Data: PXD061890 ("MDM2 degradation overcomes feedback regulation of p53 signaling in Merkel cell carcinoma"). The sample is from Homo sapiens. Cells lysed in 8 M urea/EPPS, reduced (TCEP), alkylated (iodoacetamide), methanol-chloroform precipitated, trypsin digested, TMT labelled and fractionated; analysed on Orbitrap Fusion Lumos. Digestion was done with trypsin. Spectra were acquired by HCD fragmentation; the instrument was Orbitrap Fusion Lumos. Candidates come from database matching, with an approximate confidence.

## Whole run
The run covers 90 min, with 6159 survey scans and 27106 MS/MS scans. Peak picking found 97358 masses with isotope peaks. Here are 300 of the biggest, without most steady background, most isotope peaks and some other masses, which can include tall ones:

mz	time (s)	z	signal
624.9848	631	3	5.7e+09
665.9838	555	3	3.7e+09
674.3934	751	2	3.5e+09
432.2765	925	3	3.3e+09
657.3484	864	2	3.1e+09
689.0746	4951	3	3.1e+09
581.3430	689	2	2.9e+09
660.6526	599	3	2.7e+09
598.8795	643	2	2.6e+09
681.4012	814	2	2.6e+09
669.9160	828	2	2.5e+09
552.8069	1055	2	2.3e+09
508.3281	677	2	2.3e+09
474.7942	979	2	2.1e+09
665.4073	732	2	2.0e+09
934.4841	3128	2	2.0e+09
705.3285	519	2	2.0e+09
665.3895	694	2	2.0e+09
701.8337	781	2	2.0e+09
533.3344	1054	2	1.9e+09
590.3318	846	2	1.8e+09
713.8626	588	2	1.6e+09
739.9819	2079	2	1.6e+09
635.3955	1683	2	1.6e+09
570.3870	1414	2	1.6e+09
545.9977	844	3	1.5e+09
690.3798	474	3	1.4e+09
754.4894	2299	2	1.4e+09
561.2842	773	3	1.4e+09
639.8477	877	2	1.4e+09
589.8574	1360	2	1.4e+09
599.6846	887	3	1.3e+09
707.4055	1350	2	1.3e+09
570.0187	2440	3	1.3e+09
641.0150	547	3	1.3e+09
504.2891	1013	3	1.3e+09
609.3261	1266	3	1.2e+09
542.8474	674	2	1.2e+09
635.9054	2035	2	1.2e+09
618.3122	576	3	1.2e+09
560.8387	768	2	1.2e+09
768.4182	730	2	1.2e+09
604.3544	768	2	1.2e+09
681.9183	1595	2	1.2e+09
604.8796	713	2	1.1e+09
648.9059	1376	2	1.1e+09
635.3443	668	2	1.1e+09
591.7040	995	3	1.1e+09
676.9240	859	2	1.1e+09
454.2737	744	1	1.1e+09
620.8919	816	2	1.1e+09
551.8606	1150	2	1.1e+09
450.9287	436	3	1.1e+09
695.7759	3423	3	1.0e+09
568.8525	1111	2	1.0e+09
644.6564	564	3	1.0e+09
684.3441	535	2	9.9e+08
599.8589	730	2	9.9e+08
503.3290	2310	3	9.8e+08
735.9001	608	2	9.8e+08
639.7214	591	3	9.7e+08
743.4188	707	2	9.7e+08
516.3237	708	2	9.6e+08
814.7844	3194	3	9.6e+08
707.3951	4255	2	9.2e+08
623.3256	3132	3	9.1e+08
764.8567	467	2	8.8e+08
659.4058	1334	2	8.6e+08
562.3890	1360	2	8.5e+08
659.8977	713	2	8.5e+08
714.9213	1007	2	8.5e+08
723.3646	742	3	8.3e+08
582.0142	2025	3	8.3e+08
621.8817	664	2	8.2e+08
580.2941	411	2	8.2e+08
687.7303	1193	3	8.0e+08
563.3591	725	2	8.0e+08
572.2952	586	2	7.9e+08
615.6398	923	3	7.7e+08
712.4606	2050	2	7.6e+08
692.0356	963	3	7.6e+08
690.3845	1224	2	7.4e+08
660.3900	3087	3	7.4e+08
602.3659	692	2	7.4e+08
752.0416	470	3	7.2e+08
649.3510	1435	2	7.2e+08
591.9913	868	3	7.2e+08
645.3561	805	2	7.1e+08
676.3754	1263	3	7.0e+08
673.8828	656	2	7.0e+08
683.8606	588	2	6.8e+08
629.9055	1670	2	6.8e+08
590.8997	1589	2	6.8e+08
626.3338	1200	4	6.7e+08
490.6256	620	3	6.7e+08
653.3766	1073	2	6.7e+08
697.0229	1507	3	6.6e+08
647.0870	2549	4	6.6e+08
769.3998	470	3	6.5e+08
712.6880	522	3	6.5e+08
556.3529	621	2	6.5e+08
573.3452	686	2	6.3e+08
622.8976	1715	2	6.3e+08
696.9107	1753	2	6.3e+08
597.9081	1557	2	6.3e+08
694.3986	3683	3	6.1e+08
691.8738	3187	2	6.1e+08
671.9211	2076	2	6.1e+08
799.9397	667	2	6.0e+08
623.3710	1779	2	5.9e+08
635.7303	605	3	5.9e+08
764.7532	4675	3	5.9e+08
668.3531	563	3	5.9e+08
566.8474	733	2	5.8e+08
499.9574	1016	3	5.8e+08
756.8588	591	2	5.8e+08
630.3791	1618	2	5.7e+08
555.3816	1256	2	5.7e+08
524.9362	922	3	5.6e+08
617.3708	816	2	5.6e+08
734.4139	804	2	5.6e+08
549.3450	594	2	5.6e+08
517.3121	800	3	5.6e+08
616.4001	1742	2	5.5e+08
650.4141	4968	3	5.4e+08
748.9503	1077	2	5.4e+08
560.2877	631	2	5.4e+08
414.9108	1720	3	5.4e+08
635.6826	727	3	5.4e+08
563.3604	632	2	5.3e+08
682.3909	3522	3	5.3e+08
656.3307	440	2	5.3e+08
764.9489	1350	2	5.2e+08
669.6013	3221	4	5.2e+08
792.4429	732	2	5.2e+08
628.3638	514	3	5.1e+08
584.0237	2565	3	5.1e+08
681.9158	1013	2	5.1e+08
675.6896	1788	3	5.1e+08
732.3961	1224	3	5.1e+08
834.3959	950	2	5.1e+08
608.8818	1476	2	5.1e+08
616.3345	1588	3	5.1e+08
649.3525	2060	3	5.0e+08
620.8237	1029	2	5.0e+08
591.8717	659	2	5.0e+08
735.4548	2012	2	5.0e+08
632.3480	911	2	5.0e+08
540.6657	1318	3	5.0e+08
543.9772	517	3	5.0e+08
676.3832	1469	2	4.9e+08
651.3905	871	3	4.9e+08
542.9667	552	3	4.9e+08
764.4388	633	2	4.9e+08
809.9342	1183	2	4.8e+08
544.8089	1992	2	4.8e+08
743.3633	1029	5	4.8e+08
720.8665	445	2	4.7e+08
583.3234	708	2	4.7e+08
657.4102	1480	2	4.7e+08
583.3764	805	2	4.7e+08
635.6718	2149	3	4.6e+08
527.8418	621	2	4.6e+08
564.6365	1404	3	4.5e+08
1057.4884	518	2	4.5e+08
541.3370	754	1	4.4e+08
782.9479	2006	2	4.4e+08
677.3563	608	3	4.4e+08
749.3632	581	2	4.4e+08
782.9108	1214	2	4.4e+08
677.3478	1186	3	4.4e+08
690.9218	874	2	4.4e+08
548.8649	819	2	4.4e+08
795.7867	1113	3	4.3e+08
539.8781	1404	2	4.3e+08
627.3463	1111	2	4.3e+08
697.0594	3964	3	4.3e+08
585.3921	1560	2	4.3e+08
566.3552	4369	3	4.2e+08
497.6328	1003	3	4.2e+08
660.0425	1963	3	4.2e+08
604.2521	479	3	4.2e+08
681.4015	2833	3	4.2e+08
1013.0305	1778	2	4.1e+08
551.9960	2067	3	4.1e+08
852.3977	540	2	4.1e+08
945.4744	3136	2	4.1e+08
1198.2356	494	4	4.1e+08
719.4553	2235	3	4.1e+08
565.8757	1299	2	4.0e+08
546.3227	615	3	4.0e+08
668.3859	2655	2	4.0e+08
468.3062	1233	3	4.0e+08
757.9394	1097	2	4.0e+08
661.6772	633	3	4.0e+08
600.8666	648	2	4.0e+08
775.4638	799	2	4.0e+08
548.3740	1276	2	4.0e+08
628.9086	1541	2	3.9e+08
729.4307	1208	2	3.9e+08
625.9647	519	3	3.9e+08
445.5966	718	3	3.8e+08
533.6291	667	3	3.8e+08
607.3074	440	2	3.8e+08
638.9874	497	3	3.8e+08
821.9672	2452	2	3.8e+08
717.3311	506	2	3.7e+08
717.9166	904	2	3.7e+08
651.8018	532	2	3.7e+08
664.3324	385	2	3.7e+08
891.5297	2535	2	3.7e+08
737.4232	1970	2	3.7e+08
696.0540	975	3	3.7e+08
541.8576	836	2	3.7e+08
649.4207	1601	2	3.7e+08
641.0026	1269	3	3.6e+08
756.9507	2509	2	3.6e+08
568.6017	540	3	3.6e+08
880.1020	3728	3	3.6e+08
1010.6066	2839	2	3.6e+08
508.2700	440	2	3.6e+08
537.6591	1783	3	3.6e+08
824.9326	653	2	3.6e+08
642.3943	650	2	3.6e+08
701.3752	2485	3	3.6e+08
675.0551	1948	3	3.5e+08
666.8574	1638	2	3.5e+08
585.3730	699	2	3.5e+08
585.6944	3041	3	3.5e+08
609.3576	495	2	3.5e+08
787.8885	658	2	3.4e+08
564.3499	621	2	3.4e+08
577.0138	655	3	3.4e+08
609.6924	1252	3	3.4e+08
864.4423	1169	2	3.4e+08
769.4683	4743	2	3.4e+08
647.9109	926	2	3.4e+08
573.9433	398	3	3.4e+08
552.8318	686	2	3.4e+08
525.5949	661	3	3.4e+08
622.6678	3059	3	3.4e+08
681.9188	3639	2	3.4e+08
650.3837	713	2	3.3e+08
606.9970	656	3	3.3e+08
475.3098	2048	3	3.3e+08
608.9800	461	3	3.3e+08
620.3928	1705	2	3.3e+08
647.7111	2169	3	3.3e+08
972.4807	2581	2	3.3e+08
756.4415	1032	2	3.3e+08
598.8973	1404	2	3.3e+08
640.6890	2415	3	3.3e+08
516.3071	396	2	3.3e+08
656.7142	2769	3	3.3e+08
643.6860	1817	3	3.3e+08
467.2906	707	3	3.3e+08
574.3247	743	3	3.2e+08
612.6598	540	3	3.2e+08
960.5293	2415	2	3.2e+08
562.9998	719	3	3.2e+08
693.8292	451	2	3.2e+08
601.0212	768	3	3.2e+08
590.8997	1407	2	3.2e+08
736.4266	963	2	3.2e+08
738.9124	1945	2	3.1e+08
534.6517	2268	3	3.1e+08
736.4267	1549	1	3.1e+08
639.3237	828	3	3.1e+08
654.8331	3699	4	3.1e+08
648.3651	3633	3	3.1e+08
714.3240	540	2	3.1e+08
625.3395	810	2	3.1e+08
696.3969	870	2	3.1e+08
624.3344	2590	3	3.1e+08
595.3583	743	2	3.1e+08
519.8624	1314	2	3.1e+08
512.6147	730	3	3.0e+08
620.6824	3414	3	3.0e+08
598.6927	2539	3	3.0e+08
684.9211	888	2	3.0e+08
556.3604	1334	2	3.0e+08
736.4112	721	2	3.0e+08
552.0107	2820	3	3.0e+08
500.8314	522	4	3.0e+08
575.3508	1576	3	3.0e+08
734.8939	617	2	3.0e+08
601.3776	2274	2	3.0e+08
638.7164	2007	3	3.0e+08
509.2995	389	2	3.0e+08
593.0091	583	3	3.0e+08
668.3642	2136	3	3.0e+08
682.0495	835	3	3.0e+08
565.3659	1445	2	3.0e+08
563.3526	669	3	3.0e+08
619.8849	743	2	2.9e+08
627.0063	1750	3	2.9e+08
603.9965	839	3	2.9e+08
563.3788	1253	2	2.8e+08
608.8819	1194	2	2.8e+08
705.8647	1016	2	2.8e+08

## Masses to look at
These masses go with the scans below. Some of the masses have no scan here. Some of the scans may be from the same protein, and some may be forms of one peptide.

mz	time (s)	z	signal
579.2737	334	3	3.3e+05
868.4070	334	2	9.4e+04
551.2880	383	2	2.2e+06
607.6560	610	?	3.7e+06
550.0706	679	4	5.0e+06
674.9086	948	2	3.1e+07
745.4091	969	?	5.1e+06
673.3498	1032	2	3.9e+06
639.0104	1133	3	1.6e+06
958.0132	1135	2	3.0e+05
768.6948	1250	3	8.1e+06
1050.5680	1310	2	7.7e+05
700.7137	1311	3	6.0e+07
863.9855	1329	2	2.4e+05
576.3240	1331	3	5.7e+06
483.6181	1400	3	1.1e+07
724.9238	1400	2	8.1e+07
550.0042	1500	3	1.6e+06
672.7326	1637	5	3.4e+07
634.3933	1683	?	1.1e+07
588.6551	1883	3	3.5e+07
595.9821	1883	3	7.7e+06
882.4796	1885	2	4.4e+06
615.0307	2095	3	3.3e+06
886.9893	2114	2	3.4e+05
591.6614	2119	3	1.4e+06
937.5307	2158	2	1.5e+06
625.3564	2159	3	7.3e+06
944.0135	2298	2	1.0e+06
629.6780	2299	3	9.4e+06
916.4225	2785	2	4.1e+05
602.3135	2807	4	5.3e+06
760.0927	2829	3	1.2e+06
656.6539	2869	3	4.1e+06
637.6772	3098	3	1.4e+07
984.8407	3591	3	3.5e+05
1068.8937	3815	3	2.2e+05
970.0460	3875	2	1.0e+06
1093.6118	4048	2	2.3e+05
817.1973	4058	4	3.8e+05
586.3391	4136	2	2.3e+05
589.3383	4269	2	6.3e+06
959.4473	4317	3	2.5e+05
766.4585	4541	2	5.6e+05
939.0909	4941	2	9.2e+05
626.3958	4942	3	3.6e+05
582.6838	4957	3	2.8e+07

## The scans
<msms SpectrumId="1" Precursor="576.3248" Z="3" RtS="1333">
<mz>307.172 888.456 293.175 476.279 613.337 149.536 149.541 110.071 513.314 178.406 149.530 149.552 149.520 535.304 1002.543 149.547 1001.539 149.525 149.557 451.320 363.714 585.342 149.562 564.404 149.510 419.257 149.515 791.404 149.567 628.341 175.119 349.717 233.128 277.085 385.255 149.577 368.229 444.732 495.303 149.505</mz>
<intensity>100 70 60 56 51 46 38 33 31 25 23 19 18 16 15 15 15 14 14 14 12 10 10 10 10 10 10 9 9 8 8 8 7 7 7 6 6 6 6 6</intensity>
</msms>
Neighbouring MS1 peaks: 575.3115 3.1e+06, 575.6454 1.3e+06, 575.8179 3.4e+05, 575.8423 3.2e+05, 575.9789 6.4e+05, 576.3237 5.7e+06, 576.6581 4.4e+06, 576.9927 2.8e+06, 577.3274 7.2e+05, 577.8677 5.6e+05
Labelled peaks:
y_1 175.119
y_3 385.255
y_4 513.314
y_5 628.341
y_6 791.404
y_7 888.456
y_7^2 444.732
y_8 1001.539
b_2 419.257
b_3 476.279
b_4 613.337
b_4^2 307.172
b_5^2 363.714
y_3-NH3 368.229
y_4-H2O 495.303
a_4 585.342
immonium H 110.071
y_8 isotope 1002.543
Sequence: (+304.21)-GGGHILPYDQPLR
Est. probability: 99%

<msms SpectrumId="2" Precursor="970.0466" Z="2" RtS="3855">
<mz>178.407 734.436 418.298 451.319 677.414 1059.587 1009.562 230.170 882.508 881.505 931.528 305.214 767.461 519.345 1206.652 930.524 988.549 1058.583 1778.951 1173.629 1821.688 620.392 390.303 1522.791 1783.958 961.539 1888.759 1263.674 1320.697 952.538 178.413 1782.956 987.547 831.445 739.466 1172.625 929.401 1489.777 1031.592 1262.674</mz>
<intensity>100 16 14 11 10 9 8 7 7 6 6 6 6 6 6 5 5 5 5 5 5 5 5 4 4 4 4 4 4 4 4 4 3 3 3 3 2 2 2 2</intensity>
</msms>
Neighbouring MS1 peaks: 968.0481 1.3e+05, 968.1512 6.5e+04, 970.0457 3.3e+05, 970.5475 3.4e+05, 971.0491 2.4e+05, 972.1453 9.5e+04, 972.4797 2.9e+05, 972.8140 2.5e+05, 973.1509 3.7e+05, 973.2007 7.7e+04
Labelled peaks:
y_1 451.319
y_3 677.414
y_4 734.436
y_5 881.505
y_6 952.538
y_7 1009.562
y_8 1172.625
b_1 418.298
b_2 519.345
b_3 620.392
b_4 767.461
b_5 930.524
b_6 987.547
b_7 1058.583
b_9 1262.674
a_1 390.303
a_4 739.466
precursor-NH3^2 961.539
whole tag 305.214
y_5 isotope 882.508
b_5 isotope 931.528
Sequence: (+304.21)-LTTFYGAFGPEK(+304.21)
Est. probability: 99%

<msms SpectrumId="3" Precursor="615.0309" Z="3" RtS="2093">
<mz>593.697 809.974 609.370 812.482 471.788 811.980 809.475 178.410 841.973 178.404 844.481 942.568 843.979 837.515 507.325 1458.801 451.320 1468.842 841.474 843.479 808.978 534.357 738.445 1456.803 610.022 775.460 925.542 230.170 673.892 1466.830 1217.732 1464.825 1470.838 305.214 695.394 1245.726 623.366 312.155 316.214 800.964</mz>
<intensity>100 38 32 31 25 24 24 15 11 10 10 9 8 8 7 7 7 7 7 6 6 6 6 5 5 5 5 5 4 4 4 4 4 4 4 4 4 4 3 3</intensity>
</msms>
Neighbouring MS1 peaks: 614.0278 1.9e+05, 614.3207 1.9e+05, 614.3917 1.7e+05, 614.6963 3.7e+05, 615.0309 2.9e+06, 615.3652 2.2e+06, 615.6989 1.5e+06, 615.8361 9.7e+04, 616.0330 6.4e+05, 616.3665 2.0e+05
Labelled peaks:
y_1 451.320
b_3^2 316.214
b_6 942.568
b_6^2 471.788
b_9 1245.726
b_9^2 623.366
y_2-CH4SO 534.357
y_4-CH4SO 738.445
y_5-CH4SO 837.515
y_10-NH3 1464.825
b_6-NH3 925.542
a_9 1217.732
precursor-CH4SO^3 593.697
whole tag 305.214
Sequence: (+304.21)-GLRPVDVGFM(+15.99)K(+304.21)
Est. probability: 50%

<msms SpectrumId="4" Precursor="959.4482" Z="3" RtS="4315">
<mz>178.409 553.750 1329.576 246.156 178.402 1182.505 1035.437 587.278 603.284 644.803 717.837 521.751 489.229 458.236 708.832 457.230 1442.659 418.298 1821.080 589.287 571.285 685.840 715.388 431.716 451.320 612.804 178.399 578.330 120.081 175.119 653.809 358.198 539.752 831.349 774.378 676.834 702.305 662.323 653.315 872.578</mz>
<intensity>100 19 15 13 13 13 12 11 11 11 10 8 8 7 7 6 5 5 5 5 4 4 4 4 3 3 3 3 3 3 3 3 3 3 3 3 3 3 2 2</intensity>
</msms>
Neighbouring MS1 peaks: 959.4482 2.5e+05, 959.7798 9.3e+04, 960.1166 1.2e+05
Labelled peaks:
y_1 175.119
y_2 246.156
y_4 458.236
y_5 587.278
y_6 702.305
y_7 831.349
y_9 1035.437
y_10 1182.505
y_11 1329.576
y_12 1442.659
b_1 418.298
b_2 578.330
b_3 715.388
b_3^2 358.198
b_4^2 431.716
b_5^2 489.229
b_6^2 553.750
b_7^2 603.284
b_8^2 653.809
b_9^2 717.837
b_10^2 774.378
b_8-H2O^2 644.803
b_9-H2O^2 708.832
immonium F 120.081
Sequence: (+304.21)-IC(+57.02)HM(+15.99)DEVTQIFFGFEDEPDAR
Est. probability: 99%

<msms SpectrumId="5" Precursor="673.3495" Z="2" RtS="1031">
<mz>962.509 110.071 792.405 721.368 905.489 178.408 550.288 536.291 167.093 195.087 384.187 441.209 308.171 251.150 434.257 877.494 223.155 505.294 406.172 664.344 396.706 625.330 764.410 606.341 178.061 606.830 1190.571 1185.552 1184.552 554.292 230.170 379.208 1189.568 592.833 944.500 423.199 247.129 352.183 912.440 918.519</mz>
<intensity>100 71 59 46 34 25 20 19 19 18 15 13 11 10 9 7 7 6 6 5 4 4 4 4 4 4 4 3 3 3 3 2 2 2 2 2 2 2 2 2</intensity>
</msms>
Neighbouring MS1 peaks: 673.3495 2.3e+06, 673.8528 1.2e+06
Labelled peaks:
y_2 247.129
y_3 384.187
y_4 441.209
y_5 554.292
y_6 625.330
y_9 912.440
b_1 434.257
b_2 505.294
b_3 606.341
b_4 721.368
b_5 792.405
b_6 905.489
b_7 962.509
b_8^2 550.288
b_9^2 606.830
y_4-H2O 423.199
b_7-H2O 944.500
a_5 764.410
a_6 877.494
precursor-H2O^2 664.344
GH-CO internal 167.093
GH internal 195.087
HL-CO internal 223.155
HL internal 251.150
IGH internal 308.171
AIGH internal 379.208
immonium H 110.071
Sequence: (+304.21)-EATDAIGHLD
Est. probability: 99%

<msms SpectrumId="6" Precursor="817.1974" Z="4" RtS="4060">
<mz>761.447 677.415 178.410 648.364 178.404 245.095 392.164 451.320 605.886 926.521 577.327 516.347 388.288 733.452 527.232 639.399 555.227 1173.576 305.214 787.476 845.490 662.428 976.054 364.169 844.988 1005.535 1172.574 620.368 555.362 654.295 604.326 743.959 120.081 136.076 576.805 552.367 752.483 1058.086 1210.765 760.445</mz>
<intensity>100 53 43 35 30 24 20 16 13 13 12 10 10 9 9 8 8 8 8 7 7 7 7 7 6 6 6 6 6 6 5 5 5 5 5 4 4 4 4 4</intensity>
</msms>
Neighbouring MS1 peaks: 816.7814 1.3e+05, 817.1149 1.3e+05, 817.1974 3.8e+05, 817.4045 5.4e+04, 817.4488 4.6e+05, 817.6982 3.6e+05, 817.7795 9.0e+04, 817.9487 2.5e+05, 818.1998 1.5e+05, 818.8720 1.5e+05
Labelled peaks:
y_1 451.320
y_3 677.415
y_4^2 555.362
y_5 1210.765
y_5^2 605.886
y_6^2 662.428
y_7^2 743.959
y_8^2 787.476
y_9^2 844.988
y_10^2 926.521
y_11^2 976.054
b_3 577.327
b_4 648.364
b_5 761.447
b_7 1005.535
a_4 620.368
a_5 733.452
PM(+15.99) internal 245.095
PM(+15.99)F internal 392.164
PM(+15.99)FY internal 555.227
PM(+15.99)FYV internal 654.295
immonium F 120.081
immonium Y 136.076
whole tag 305.214
y_9^2 isotope 845.490
Sequence: (+304.21)-TGNALPM(+15.99)FYVYDSYITK(+304.21)PEK(+304.21)
Est. probability: 99%

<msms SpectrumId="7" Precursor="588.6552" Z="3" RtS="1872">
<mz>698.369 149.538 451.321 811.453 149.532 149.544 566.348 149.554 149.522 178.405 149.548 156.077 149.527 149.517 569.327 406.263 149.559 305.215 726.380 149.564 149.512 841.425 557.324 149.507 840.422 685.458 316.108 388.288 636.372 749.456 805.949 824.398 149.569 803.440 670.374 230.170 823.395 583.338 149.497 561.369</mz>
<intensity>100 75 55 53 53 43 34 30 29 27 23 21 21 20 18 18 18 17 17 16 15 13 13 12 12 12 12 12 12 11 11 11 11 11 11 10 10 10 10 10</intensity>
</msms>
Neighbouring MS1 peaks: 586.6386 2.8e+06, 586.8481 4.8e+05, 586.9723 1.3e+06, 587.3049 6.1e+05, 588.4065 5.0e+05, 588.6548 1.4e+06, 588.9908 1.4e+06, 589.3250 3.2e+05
Labelled peaks:
y_1 451.321
y_2 566.348
y_3 726.380
y_4 840.422
b_1 406.263
b_2 569.327
b_3 698.369
b_4 811.453
y_4-NH3 823.395
a_3 670.374
whole tag 305.215
Sequence: (+304.21)-TYELLNC(+57.02)DK(+304.21)
Est. probability: 99%

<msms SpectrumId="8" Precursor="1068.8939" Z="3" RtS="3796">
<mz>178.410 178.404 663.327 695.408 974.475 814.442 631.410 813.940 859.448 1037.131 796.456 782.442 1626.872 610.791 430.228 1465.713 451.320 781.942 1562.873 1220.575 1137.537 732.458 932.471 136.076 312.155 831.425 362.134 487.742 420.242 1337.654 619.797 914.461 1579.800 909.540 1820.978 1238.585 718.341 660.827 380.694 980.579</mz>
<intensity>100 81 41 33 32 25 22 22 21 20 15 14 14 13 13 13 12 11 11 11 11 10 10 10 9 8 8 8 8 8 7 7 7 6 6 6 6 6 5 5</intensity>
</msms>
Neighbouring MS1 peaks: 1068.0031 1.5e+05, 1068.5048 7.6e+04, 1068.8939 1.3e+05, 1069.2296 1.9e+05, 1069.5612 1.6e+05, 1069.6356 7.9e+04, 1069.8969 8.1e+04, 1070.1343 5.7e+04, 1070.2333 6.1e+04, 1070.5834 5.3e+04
Labelled peaks:
y_1 451.320
y_3 695.408
y_4 796.456
y_5 909.540
y_6 980.579
y_12 1626.872
y_12^2 813.940
b_1 420.242
b_3 663.327
b_5 859.448
b_6 974.475
b_7 1137.537
b_8 1238.585
b_9 1337.654
b_10 1465.713
y_3-CH4SO 631.410
y_4-CH4SO 732.458
y_12-CH4SO 1562.873
y_12-CH4SO^2 781.942
b_8-H2O 1220.575
PVD internal 312.155
immonium Y 136.076
y_12-CH4SO^2 isotope 782.442
y_12^2 isotope 814.442
Sequence: (+304.21)-N(+0.98)ENPVDYTVQIPPSTTYAITPM(+15.99)K(+304.21)
Est. probability: 90%
Also possible: (+304.21)-NEN(+0.98)PVDYTVQIPPSTTYAITPM(+15.99)K(+304.21) - 5%

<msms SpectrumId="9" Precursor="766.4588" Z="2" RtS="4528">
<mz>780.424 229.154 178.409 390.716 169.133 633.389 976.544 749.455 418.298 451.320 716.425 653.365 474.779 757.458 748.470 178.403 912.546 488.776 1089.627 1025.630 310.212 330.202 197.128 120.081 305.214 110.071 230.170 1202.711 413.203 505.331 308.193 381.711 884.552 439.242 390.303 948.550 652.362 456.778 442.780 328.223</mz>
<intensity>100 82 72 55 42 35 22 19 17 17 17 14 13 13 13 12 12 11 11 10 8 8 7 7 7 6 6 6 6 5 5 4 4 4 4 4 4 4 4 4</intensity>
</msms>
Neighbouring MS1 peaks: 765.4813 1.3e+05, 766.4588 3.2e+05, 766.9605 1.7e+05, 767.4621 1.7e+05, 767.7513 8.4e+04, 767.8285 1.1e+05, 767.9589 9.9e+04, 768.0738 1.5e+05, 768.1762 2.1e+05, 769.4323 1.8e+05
Labelled peaks:
y_2 229.154
y_3 330.202
b_1 418.298
b_2 505.331
b_3 633.389
b_4 780.424
b_6 976.544
b_7 1089.627
b_8 1202.711
b_4-CH4SO 716.425
b_6-CH4SO 912.546
b_7-CH4SO 1025.630
a_1 390.303
a_6 948.550
precursor-H2O^2 757.458
PV-CO internal 169.133
PV internal 197.128
PVI internal 310.212
ILT internal 328.223
whole tag 305.214
Sequence: (+304.21)-ISQM(+15.99)PVILTPL
Est. probability: 99%

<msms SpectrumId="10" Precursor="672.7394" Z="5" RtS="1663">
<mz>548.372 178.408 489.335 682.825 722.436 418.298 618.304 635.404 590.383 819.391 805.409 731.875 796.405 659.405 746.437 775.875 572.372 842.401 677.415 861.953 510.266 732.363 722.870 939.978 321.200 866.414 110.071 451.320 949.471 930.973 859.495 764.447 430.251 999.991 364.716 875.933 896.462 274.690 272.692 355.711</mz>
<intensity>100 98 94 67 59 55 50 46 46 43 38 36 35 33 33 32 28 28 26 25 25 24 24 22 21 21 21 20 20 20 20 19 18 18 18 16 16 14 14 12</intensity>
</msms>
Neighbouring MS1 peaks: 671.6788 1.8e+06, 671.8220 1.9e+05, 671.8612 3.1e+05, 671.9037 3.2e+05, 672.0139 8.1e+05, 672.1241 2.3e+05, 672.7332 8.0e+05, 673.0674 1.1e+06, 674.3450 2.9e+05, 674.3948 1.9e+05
Labelled peaks:
y_1 451.320
y_2 548.372
y_2^2 274.690
y_3 635.404
y_4 722.436
y_5 859.495
y_5^2 430.251
y_6^2 510.266
y_8^2 618.304
y_9^2 682.825
y_10^2 732.363
y_11^2 775.875
y_12^2 819.391
y_13^2 875.933
y_14^2 949.471
y_15^2 999.991
y_20^3 842.401
b_1 418.298
b_2 489.335
b_3 590.383
b_4 677.415
b_5 764.447
b_12^2 731.875
b_13^2 805.409
b_14^2 861.953
b_3-H2O 572.372
b_4-H2O 659.405
b_5-H2O 746.437
b_12-H2O^2 722.870
b_13-H2O^2 796.405
b_15-H2O^2 896.462
b_16-H2O^2 939.978
immonium H 110.071
Sequence: (+304.21)-LATSSASSQSHTFISSVESEC(+57.02)HSSPK(+304.21)
Est. probability: 99%

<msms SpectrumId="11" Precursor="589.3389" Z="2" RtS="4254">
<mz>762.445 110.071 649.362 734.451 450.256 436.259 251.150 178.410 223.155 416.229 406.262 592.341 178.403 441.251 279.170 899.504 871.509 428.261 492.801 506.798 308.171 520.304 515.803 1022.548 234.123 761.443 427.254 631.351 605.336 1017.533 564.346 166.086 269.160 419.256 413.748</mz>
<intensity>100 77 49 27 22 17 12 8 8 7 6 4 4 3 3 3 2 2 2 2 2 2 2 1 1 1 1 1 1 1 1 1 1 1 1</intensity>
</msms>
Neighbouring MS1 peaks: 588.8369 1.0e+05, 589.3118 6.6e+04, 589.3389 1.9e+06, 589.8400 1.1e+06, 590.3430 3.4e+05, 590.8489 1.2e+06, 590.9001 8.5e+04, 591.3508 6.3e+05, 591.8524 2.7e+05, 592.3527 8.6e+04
Labelled peaks:
y_1 166.086
y_2 279.170
y_3 416.229
b_1 406.262
b_2 592.341
b_3 649.362
b_4 762.445
b_5 899.504
b_5^2 450.256
b_6^2 506.798
b_3-H2O 631.351
b_5-H2O^2 441.251
a_2 564.346
a_4 734.451
a_5 871.509
LH-CO internal 223.155
LH internal 251.150
GLH internal 308.171
immonium H 110.071
Sequence: (+304.21)-TWGLHLF
Est. probability: 99%

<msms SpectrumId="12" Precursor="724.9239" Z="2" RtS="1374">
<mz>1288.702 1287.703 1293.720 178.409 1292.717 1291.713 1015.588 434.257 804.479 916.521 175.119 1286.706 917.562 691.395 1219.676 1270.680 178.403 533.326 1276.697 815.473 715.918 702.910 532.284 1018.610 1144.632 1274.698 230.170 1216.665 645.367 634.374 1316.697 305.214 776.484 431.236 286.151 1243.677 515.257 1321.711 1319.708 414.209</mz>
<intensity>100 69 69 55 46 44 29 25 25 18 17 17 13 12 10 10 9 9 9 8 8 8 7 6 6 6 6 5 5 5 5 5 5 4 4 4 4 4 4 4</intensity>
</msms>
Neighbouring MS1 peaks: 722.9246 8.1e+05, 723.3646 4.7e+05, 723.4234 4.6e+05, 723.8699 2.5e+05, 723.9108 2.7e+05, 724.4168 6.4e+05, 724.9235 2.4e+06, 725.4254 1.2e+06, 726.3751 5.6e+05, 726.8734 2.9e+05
Labelled peaks:
y_1 175.119
y_4 431.236
y_5 532.284
y_6 645.367
y_8 815.473
y_9 916.521
y_10 1015.588
b_1 434.257
b_2 533.326
b_3 634.374
b_4 691.395
b_5 804.479
b_6 917.562
b_7 1018.610
y_3-NH3 286.151
y_4-NH3 414.209
y_5-NH3 515.257
a_5 776.484
precursor-H2O^2 715.918
whole tag 305.214
Sequence: (+304.21)-EVTGIITQGAR
Est. probability: 99%

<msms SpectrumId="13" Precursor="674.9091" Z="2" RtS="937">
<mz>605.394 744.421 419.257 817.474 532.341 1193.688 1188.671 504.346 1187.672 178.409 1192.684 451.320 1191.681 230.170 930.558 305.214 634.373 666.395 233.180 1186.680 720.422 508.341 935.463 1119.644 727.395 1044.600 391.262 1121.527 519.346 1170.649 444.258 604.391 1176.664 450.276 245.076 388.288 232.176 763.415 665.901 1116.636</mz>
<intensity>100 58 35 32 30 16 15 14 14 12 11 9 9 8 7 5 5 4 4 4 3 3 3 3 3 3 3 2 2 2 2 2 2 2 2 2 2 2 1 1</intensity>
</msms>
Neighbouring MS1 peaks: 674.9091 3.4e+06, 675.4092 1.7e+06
Labelled peaks:
y_1 451.320
y_2 508.341
y_3 605.394
y_4 720.422
y_5 817.474
y_6 930.558
b_1 419.257
b_2 532.341
b_4 744.421
b_4-NH3 727.395
a_1 391.262
a_2 504.346
precursor-H2O^2 665.901
precursor-NH3^2 666.395
whole tag 305.214
Sequence: (+304.21)-NLPDPGK(+304.21)
Est. probability: 99%

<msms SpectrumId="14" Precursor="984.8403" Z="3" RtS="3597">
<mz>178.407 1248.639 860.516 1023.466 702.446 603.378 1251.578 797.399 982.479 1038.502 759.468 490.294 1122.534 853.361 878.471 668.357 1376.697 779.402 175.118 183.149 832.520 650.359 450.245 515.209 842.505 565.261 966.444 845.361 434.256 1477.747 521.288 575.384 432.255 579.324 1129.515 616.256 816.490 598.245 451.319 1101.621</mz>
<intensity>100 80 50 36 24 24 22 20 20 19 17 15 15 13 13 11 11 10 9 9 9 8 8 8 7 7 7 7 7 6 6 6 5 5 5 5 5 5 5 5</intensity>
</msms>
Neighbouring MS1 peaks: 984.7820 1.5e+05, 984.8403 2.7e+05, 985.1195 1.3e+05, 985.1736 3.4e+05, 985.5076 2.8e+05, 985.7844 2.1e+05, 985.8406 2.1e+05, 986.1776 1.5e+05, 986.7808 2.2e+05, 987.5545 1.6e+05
Labelled peaks:
y_1 175.118
y_4 432.255
y_5 579.324
y_6 650.359
y_7 779.402
y_8 878.471
y_9 1038.502
y_11 1248.639
y_12 1376.697
y_13 1477.747
b_2 490.294
b_3 603.378
b_4 702.446
b_5 759.468
b_6 860.516
b_9 1101.621
b_6-H2O 842.505
a_3 575.384
a_6 832.520
PGSSGE internal 515.209
Sequence: (+304.21)-GQIVGTPGSSGETTQPIC(+57.02)VEAFSGLR
Est. probability: 99%

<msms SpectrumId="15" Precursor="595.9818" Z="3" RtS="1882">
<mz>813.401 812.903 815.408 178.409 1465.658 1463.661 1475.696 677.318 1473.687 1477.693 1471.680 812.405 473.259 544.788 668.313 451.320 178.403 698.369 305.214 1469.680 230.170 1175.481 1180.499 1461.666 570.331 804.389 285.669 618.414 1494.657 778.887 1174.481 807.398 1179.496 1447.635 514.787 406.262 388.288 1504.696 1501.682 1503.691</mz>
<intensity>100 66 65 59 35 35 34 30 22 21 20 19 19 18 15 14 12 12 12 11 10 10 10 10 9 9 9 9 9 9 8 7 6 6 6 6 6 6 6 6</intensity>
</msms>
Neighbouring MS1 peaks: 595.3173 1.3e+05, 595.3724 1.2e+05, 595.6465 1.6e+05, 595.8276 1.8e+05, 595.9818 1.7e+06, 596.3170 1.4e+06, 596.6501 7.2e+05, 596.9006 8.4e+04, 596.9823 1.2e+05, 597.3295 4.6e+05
Labelled peaks: no assignments
Sequence: unidentified

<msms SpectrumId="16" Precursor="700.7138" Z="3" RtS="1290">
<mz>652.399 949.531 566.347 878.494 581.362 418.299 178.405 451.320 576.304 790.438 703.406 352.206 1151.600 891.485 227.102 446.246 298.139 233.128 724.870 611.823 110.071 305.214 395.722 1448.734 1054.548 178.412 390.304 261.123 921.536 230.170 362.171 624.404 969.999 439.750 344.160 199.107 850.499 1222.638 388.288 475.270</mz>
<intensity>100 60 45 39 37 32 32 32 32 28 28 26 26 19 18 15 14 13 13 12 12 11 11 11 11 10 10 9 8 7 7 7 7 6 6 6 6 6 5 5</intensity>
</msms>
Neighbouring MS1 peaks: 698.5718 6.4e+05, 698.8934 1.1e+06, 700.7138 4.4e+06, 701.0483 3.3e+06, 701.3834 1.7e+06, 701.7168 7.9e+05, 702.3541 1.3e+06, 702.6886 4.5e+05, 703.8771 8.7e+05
Labelled peaks:
y_1 451.320
y_2 566.347
y_3 703.406
y_3^2 352.206
y_4 790.438
y_4^2 395.722
y_5 891.485
y_5^2 446.246
y_6 1054.548
y_7 1151.600
y_7^2 576.304
y_8 1222.638
y_8^2 611.823
y_10 1448.734
y_10^2 724.870
b_1 418.299
b_2 581.362
b_3 652.399
b_5 878.494
b_6 949.531
a_1 390.304
a_3 624.404
a_5 850.499
a_6 921.536
PE-CO internal 199.107
PE internal 227.102
PY-CO internal 233.128
PY internal 261.123
APE internal 298.139
PYT-H2O internal 344.160
PYT internal 362.171
immonium H 110.071
whole tag 305.214
Sequence: (+304.21)-IYAPEAPYTSHDK(+304.21)
Est. probability: 99%

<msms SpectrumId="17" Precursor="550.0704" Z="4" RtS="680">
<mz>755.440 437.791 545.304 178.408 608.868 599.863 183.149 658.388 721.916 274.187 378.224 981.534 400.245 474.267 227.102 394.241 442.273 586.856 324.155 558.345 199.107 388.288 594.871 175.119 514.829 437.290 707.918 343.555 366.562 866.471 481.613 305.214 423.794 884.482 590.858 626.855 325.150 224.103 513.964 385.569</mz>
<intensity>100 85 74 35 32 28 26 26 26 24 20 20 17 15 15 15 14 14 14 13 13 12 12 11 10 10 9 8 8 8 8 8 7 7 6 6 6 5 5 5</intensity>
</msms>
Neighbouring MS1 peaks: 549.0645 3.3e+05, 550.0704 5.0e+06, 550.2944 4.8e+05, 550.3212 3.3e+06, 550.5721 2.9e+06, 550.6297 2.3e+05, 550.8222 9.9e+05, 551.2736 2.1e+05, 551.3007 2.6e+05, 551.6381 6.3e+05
Labelled peaks:
y_1 175.119
y_2 274.187
y_4 474.267
y_5 545.304
y_6 658.388
y_7 755.440
y_7^2 378.224
y_8 884.482
y_9 981.534
b_1 442.273
b_2^2 437.791
b_4^2 514.829
b_4^3 343.555
b_5^2 558.345
b_6^2 608.868
b_8^2 721.916
b_8^3 481.613
b_9^3 513.964
y_8-H2O 866.471
b_6-H2O^2 599.863
TP internal 199.107
PE internal 227.102
PEP internal 324.155
whole tag 305.214
Sequence: (+304.21)-HK(+304.21)PGSTPEPIAAEVR
Est. probability: 99%

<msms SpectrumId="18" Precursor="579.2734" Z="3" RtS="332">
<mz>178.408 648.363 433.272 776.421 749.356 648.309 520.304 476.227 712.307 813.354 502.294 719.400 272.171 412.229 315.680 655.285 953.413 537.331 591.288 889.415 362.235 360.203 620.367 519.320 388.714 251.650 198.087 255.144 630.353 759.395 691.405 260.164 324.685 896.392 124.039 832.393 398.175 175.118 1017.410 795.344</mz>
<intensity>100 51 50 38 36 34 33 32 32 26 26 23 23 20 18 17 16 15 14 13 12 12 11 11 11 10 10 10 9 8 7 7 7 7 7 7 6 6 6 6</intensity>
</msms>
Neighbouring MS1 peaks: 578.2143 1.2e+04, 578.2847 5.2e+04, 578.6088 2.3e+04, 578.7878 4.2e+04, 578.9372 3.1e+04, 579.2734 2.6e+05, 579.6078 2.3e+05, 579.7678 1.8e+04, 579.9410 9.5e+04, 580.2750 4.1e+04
Labelled peaks:
y_1 175.118
y_2 272.171
y_5 655.285
y_6 712.307
y_7 813.354
y_9 1017.410
b_1 362.235
b_2 433.272
b_3 520.304
b_4 648.363
b_5 719.400
b_6 776.421
y_2-NH3 255.144
y_7-H2O 795.344
y_7-H2O^2 398.175
y_8-CH4SO 896.392
y_9-CH4SO 953.413
b_3-H2O 502.294
b_4-H2O 630.353
b_6-NH3 759.395
a_4 620.367
a_5 691.405
Sequence: (+304.21)-GASQAGM(+15.99)TGYGM(+31.99)PR
Est. probability: 85%

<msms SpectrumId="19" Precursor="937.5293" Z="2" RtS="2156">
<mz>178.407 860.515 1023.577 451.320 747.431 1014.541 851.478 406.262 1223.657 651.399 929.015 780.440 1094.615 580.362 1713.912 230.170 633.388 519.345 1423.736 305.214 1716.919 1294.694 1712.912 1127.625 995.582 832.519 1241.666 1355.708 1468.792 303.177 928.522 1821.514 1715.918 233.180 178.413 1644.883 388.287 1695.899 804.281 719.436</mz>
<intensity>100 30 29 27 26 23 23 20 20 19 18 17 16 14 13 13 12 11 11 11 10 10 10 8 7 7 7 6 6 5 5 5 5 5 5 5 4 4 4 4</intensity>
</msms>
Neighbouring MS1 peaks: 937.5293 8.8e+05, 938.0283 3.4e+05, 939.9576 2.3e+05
Labelled peaks:
y_1 451.320
y_2 580.362
y_3 651.399
y_4 780.440
y_5 851.478
y_6 1014.541
y_7 1127.625
y_8 1241.666
y_9 1355.708
y_10 1468.792
b_1 406.262
b_2 519.345
b_3 633.388
b_4 747.431
b_5 860.515
b_6 1023.577
b_7 1094.615
b_8 1223.657
b_9 1294.694
b_10 1423.736
a_4 719.436
a_5 832.519
a_6 995.582
precursor-H2O^2 928.522
precursor-NH3^2 929.015
whole tag 305.214
Sequence: (+304.21)-TLNNLYAEAEK(+304.21)
Est. probability: 99%

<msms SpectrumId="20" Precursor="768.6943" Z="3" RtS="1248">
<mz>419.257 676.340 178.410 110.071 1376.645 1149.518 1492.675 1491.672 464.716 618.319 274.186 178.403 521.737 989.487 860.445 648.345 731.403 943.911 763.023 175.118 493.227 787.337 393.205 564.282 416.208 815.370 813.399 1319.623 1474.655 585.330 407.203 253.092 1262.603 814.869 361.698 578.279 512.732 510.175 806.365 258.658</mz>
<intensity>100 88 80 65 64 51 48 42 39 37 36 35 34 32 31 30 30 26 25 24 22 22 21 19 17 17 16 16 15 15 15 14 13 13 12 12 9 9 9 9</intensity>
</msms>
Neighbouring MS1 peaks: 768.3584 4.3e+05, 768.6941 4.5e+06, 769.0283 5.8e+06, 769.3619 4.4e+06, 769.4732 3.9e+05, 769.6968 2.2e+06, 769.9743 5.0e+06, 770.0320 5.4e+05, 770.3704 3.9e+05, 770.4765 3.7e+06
Labelled peaks:
y_1 175.118
y_2 274.186
y_5 618.319
y_6 731.403
y_7 860.445
y_8 989.487
y_9 1149.518
y_10 1262.603
y_11 1319.623
y_12 1376.645
y_13 1491.672
y_14^2 814.869
b_1 419.257
b_3 676.340
b_4 813.399
b_4^2 407.203
b_5^2 464.716
b_6^2 493.227
b_7^2 521.737
b_8^2 578.279
b_11^2 787.337
y_13-NH3 1474.655
b_7-H2O^2 512.732
a_3 648.345
precursor-NH3^3 763.023
HN(+0.98) internal 253.092
PC(+57.02)HN(+0.98) internal 510.175
immonium H 110.071
y_14^2 isotope 815.370
y_13 isotope 1492.675
Sequence: (+304.21)-NPC(+57.02)HN(+0.98)GGLC(+57.02)EEISQEVR
Est. probability: 99%

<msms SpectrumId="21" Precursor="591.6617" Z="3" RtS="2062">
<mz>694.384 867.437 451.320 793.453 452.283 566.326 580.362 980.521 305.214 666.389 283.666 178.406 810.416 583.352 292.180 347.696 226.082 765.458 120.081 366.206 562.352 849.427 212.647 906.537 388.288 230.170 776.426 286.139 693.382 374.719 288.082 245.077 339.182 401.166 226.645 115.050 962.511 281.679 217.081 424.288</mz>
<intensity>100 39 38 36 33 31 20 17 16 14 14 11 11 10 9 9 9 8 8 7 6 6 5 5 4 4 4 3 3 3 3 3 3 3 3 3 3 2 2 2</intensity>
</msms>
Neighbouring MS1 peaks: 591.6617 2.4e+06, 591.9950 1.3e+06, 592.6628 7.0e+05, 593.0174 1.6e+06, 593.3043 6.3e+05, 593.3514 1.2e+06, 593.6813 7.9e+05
Labelled peaks:
y_1 451.320
y_2 580.362
y_4 810.416
y_5 867.437
y_6 980.521
b_1 452.283
b_2 566.326
b_3 694.384
b_4 793.453
b_5 906.537
y_2-H2O 562.352
y_2-H2O^2 281.679
y_5-H2O 849.427
y_6-H2O 962.511
b_4-NH3 776.426
a_1 424.288
a_3 666.389
a_4 765.458
DE-CO internal 217.081
DE internal 245.077
LGD internal 286.139
GDD internal 288.082
LGDD internal 401.166
immonium F 120.081
whole tag 305.214
Sequence: (+304.21)-FNQVLGDDEK(+304.21)
Est. probability: 99%

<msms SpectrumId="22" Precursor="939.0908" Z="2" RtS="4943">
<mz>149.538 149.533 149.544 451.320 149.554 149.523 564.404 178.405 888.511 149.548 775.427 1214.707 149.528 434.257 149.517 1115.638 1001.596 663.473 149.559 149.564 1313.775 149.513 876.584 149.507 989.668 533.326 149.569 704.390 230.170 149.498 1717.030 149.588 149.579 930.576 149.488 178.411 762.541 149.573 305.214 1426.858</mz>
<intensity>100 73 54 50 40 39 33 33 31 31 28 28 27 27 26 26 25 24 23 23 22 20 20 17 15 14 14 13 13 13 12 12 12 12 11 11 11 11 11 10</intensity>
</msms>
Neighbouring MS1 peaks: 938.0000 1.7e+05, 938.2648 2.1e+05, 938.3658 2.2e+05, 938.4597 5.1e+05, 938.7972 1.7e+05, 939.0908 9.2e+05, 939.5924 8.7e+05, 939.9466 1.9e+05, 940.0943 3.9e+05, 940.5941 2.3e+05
Labelled peaks:
y_1 451.320
y_2 564.404
y_3 663.473
y_4 762.541
y_5 876.584
y_6 989.668
b_1 434.257
b_2 533.326
b_4 704.390
b_5 775.427
b_6 888.511
b_7 1001.596
b_8 1115.638
b_9 1214.707
b_10 1313.775
b_11 1426.858
precursor-NH3^2 930.576
whole tag 305.214
Sequence: (+304.21)-EVGNALLNVVLK(+304.21)
Est. probability: 99%

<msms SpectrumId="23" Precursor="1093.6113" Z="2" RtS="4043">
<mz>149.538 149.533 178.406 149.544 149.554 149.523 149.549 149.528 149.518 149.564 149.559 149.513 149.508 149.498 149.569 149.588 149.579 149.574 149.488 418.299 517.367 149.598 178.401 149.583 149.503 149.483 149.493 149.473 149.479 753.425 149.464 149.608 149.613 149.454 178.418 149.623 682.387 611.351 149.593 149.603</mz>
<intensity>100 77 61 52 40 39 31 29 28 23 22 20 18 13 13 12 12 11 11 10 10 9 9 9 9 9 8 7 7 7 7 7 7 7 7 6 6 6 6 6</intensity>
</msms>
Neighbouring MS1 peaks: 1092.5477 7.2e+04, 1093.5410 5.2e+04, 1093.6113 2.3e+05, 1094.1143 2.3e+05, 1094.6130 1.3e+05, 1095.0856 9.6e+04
Labelled peaks: no assignments
Sequence: unidentified

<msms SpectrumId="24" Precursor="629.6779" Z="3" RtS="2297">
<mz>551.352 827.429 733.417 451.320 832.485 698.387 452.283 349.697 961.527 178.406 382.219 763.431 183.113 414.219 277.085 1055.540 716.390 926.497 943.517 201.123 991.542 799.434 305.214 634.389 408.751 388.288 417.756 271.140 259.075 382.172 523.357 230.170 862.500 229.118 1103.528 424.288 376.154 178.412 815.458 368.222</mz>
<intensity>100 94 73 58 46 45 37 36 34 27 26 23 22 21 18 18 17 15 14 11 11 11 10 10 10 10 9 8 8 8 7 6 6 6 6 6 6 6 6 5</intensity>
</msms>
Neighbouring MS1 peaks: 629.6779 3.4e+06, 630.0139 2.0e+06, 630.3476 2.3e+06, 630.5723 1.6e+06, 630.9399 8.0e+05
Labelled peaks:
y_1 451.320
y_4 733.417
y_5 832.485
y_6 961.527
b_1 452.283
b_2 551.352
b_3 698.387
b_4 827.429
b_5 926.497
b_6 1055.540
y_4-NH3 716.390
y_5-NH3 815.458
y_6-H2O 943.517
b_3-CH4SO 634.389
b_4-CH4SO 763.431
b_5-CH4SO 862.500
b_6-CH4SO 991.542
a_1 424.288
a_2 523.357
a_4 799.434
EV-CO internal 201.123
EV internal 229.118
M(+15.99)E-H2O internal 259.075
M(+15.99)E internal 277.085
VM(+15.99)E internal 376.154
VD(-18.01)GQ internal 382.172
whole tag 305.214
Sequence: (+304.21)-FVM(+15.99)EVEVD(-18.01)GQK(+304.21)
Est. probability: 85%

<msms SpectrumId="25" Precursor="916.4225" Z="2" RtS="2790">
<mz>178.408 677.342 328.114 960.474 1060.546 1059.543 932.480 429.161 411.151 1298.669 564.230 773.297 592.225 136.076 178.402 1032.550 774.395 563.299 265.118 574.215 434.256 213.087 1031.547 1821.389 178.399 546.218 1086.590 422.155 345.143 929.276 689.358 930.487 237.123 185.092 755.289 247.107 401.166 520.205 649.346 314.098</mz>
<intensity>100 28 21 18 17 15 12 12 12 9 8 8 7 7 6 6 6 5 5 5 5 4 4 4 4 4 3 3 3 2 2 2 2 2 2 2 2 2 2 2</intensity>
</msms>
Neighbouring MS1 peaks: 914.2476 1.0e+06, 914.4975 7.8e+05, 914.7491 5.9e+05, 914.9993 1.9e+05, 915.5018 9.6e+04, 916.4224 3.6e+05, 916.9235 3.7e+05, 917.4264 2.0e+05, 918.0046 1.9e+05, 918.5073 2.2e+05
Labelled peaks:
y_2 345.143
y_6 773.297
b_1 434.256
b_2 563.299
b_3 677.342
b_4 774.395
b_5 960.474
b_6 1059.543
y_6-H2O 755.289
a_3 649.346
a_5 932.480
a_6 1031.547
PDD internal 328.114
PDDT internal 429.161
PDDTY internal 592.225
immonium Y 136.076
b_6 isotope 1060.546
Sequence: (+304.21)-EENPWVPDDTYY
Est. probability: 99%

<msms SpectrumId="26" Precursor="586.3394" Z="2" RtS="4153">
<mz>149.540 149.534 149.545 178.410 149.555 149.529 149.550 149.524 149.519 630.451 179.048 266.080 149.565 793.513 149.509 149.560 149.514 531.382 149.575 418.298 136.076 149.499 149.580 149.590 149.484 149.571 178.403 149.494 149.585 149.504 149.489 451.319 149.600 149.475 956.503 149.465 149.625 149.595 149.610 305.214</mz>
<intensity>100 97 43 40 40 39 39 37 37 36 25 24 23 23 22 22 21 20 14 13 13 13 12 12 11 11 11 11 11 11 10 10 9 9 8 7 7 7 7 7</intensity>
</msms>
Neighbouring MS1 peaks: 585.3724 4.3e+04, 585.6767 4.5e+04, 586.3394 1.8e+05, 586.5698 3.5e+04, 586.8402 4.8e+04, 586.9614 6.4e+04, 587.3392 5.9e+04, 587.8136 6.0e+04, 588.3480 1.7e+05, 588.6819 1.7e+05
Labelled peaks:
y_1 179.048
y_2 266.080
b_1 418.298
b_2 531.382
b_3 630.451
b_4 793.513
immonium Y 136.076
whole tag 305.214
Sequence: (+304.21)-LLVYISC(+57.02)
Est. probability: 98%

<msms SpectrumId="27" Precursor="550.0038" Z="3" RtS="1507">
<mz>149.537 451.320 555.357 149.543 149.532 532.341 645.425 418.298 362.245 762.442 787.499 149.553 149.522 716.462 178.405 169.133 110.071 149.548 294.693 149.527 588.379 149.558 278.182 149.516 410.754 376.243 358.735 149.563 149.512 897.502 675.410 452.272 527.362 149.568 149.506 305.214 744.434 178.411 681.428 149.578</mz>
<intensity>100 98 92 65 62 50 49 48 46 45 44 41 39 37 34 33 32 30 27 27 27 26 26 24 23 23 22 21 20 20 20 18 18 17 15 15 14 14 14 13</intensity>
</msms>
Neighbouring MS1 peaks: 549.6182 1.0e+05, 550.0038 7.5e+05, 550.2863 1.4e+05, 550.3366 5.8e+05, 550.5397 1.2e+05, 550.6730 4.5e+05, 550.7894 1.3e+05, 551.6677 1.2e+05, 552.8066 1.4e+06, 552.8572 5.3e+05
Labelled peaks:
y_1 451.320
y_2 588.379
y_2^2 294.693
y_3 675.410
y_4 762.442
b_3 532.341
b_4 645.425
b_5 716.462
b_6 787.499
y_4-H2O 744.434
immonium H 110.071
whole tag 305.214
Sequence: (+304.21)-GAVLAAVSSHK(+304.21)
Est. probability: 90%

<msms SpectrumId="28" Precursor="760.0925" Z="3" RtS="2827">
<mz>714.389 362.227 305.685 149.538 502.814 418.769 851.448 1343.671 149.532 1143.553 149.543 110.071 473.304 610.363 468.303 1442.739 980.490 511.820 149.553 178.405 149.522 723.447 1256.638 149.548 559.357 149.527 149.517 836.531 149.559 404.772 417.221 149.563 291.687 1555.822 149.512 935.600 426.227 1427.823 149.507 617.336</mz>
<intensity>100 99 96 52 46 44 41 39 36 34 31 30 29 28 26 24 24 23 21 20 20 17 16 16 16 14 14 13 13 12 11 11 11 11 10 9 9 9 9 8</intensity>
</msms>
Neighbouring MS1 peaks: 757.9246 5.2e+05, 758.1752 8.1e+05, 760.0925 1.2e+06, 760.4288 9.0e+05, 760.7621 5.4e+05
Labelled peaks:
y_3 417.221
y_5 617.336
y_6 714.389
y_7 851.448
y_7^2 426.227
y_8 980.490
y_9 1143.553
y_10 1256.638
y_11 1343.671
y_12 1442.739
y_13 1555.822
b_2 473.304
b_3 610.363
b_3^2 305.685
b_4 723.447
b_4^2 362.227
b_5 836.531
b_5^2 418.769
b_6 935.600
b_6^2 468.303
b_7^2 511.820
b_10 1427.823
b_7-H2O^2 502.814
b_8-H2O^2 559.357
immonium H 110.071
Sequence: (+304.21)-PAHLIVSLYEHPSINQR
Est. probability: 99%

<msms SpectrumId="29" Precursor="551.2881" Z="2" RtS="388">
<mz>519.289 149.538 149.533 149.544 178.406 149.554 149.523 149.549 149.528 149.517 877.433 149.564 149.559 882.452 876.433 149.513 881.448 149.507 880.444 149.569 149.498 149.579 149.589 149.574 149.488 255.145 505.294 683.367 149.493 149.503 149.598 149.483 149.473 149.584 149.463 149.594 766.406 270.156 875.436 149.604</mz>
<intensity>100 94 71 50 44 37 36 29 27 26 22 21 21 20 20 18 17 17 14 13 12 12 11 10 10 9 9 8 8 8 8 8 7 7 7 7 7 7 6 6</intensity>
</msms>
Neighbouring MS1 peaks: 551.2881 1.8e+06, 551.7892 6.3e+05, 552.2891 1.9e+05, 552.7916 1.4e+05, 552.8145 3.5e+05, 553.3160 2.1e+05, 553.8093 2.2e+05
Labelled peaks:
b_4 683.367
y_2-NH3 255.145
b_5-CH4SO 766.406
precursor-CH4SO^2 519.289
Sequence: (+304.21)-TGYGM(+15.99)PR
Est. probability: 35%

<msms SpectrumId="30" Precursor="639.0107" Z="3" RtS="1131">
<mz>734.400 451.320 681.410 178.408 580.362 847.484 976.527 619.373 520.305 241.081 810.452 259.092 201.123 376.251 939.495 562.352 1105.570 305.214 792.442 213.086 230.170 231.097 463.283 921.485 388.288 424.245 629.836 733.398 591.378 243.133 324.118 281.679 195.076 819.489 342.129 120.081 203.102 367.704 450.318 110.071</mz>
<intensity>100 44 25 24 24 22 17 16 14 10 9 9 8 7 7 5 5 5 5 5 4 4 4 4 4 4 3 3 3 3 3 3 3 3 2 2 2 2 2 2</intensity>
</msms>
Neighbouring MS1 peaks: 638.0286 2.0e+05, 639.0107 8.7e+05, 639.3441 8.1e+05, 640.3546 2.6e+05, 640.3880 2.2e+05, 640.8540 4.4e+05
Labelled peaks:
y_1 451.320
y_2 580.362
y_3 681.410
y_4 810.452
y_5 939.495
b_1 376.251
b_2 463.283
b_3 520.305
b_4 619.373
b_5 734.400
b_6 847.484
b_7 976.527
b_8 1105.570
y_2-H2O 562.352
y_2-H2O^2 281.679
y_4-H2O 792.442
y_5-H2O 921.485
a_4 591.378
a_6 819.489
ET-CO internal 203.102
ET-H2O internal 213.086
ET internal 231.097
EE-H2O internal 241.081
IE internal 243.133
EE internal 259.092
whole tag 305.214
Sequence: (+304.21)-ASGVDIEEETEK(+304.21)
Est. probability: 99%

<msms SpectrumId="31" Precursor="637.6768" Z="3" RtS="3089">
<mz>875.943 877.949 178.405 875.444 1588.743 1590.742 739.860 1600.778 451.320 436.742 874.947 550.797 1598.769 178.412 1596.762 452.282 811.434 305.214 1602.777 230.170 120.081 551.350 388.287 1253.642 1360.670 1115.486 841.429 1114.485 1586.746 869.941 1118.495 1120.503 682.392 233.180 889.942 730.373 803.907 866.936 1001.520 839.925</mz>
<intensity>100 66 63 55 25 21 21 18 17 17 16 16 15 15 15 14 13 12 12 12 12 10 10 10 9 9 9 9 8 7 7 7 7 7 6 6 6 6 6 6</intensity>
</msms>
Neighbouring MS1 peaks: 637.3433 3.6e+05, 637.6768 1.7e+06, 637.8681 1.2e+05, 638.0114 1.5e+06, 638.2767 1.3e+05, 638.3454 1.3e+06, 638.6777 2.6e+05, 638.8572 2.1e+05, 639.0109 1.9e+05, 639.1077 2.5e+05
Relative to scan 24, the neutral mass is about 24.00 Da heavier. The peaks in common include scan 24's b_1, b_2 and y_1.
Labelled peaks:
y_1 451.320
y_5^2 436.742
y_6 1001.520
y_7^2 550.797
y_9 1360.670
y_10^2 730.373
b_1 452.282
b_2 551.350
b_3 682.392
b_4 811.434
immonium F 120.081
whole tag 305.214
Sequence: (+304.21)-FVMEVEVDGQK(+304.21) with a sodium ion in place of a proton (+21.982 Da) (unlocalised)
Est. probability: 90%

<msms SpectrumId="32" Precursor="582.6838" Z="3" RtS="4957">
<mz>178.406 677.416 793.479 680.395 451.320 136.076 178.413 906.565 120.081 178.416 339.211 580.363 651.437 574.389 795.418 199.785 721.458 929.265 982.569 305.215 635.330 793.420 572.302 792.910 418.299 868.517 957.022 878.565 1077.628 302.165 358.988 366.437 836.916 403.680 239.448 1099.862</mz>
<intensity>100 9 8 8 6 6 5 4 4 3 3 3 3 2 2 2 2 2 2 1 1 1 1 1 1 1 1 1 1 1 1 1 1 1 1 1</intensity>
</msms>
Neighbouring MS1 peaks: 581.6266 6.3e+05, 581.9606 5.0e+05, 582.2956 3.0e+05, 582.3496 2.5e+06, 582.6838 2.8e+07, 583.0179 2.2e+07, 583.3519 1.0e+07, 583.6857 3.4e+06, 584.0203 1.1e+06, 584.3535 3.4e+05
Labelled peaks:
y_1 451.320
y_2 580.363
y_3 677.416
y_3^2 339.211
b_1 418.299
b_3 680.395
b_4 793.479
b_5 906.565
a_5 878.565
immonium F 120.081
immonium Y 136.076
whole tag 305.215
Sequence: (+304.21)-LFDLLYPEK(+304.21)
Est. probability: 99%

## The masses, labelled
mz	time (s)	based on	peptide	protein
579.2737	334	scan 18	(+304.21)-GASQAGM(+15.99)TGYGM(+31.99)PR	TAGLN2 (or a close relative)
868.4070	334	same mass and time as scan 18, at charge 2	(+304.21)-GASQAGM(+15.99)TGYGM(+31.99)PR	TAGLN2 (or a close relative)
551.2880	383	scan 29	(+304.21)-TGYGM(+15.99)PR (only a guess)	TAGLN2 (or a close relative), if the peptide is right
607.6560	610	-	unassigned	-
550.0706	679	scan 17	(+304.21)-HK(+304.21)PGSTPEPIAAEVR	KNTC1
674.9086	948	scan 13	(+304.21)-NLPDPGK(+304.21)	PDS5A (or a close relative)
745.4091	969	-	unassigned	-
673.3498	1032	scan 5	(+304.21)-EATDAIGHLD	ILF3
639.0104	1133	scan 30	(+304.21)-ASGVDIEEETEK(+304.21)	ZNFX1
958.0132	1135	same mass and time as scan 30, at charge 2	(+304.21)-ASGVDIEEETEK(+304.21)	ZNFX1
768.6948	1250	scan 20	(+304.21)-NPC(+57.02)HN(+0.98)GGLC(+57.02)EEISQEVR	MFGE8
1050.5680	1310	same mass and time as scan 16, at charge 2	(+304.21)-IYAPEAPYTSHDK(+304.21)	PDS5A
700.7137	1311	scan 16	(+304.21)-IYAPEAPYTSHDK(+304.21)	PDS5A
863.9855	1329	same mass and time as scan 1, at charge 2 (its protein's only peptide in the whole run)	(+304.21)-GGGHILPYDQPLR	CPVL (rests on one peptide)
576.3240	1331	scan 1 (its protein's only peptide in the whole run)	(+304.21)-GGGHILPYDQPLR	CPVL (rests on one peptide)
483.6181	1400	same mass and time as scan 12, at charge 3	(+304.21)-EVTGIITQGAR	MFGE8
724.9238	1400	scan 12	(+304.21)-EVTGIITQGAR	MFGE8
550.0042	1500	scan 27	(+304.21)-GAVLAAVSSHK(+304.21)	CASK
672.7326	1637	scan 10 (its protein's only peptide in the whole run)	(+304.21)-LATSSASSQSHTFISSVESEC(+57.02)HSSPK(+304.21)	MASTL (rests on one peptide)
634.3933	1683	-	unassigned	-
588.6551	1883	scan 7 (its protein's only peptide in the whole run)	(+304.21)-TYELLNC(+57.02)DK(+304.21)	EMG1 (rests on one peptide)
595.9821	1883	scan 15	unassigned	-
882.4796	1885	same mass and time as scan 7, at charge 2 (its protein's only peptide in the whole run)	(+304.21)-TYELLNC(+57.02)DK(+304.21)	EMG1 (rests on one peptide)
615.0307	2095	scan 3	(+304.21)-GLRPVDVGFM(+15.99)K(+304.21) (uncertain)	SEPTIN5, if the peptide is right
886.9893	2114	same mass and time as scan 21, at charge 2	(+304.21)-FNQVLGDDEK(+304.21)	PDS5A
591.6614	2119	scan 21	(+304.21)-FNQVLGDDEK(+304.21)	PDS5A
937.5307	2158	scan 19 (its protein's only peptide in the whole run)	(+304.21)-TLNNLYAEAEK(+304.21)	GOLGA7 (rests on one peptide)
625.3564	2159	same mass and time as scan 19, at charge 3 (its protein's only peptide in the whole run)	(+304.21)-TLNNLYAEAEK(+304.21)	GOLGA7 (rests on one peptide)
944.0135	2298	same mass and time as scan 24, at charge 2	(+304.21)-FVM(+15.99)EVEVD(-18.01)GQK(+304.21)	ILF3 (or a close relative)
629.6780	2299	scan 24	(+304.21)-FVM(+15.99)EVEVD(-18.01)GQK(+304.21)	ILF3 (or a close relative)
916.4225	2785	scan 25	(+304.21)-EENPWVPDDTYY	MED23
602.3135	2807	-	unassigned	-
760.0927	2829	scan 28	(+304.21)-PAHLIVSLYEHPSINQR	KNTC1
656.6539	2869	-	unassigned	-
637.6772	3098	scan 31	(+304.21)-FVMEVEVDGQK(+304.21) with a sodium ion in place of a proton (+21.982 Da); the site is not settled	ILF3 (or a close relative)
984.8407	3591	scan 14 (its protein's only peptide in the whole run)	(+304.21)-GQIVGTPGSSGETTQPIC(+57.02)VEAFSGLR	MCM10 (rests on one peptide)
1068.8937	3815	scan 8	(+304.21)-N(+0.98)ENPVDYTVQIPPSTTYAITPM(+15.99)K(+304.21) (site uncertain)	ILF3
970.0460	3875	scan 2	(+304.21)-LTTFYGAFGPEK(+304.21)	KNTC1
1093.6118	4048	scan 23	unassigned	-
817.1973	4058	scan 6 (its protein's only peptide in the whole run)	(+304.21)-TGNALPM(+15.99)FYVYDSYITK(+304.21)PEK(+304.21)	MANEA (rests on one peptide)
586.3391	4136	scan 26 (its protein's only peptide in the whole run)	(+304.21)-LLVYISC(+57.02)	VPS8 (rests on one peptide)
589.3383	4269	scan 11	(+304.21)-TWGLHLF	MFGE8
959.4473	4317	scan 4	(+304.21)-IC(+57.02)HM(+15.99)DEVTQIFFGFEDEPDAR	ZNFX1
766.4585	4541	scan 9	(+304.21)-ISQM(+15.99)PVILTPL	GMPS
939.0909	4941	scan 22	(+304.21)-EVGNALLNVVLK(+304.21)	MED23
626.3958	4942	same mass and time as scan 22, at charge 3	(+304.21)-EVGNALLNVVLK(+304.21)	MED23
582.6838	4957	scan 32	(+304.21)-LFDLLYPEK(+304.21)	MED23

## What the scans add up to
- Scans 2, 17 and 28: 3 peptides of Kinetochore-associated protein 1 (KNTC1, P50748). These scans cover residues 522-533, 1030-1044 and 1769-1785 of its 2209 residues.
- Scans 4 and 30: 2 peptides of NFX1-type zinc finger-containing protein 1 (ZNFX1, Q9P2E3). These scans cover residues 282-293 and 1564-1584 of its 1918 residues.
- Scans 5, 8, 24 and 31: 3 peptides of Interleukin enhancer-binding factor 3 (ILF3, Q12906). These scans cover residues 298-307, 349-371 and 555-565 of its 894 residues. 1 of the peptides could also come from a close relative.
- Scans 11, 12 and 20: 3 peptides of Lactadherin (MFGE8, Q08431). These scans cover residues 30-46, 254-260 and 298-308 of its 387 residues.
- Scans 13, 16 and 21: 3 peptides of Sister chromatid cohesion protein PDS5 homolog A (PDS5A, Q29RF7). These scans cover residues 100-112, 545-551 and 559-568 of its 1337 residues. 1 of the peptides could also come from a close relative.
- Scans 22, 25 and 32: 3 peptides of Mediator of RNA polymerase II transcription subunit 23 (MED23, Q9ULK4). These scans cover residues 398-406, 1057-1068 and 1121-1132 of its 1368 residues.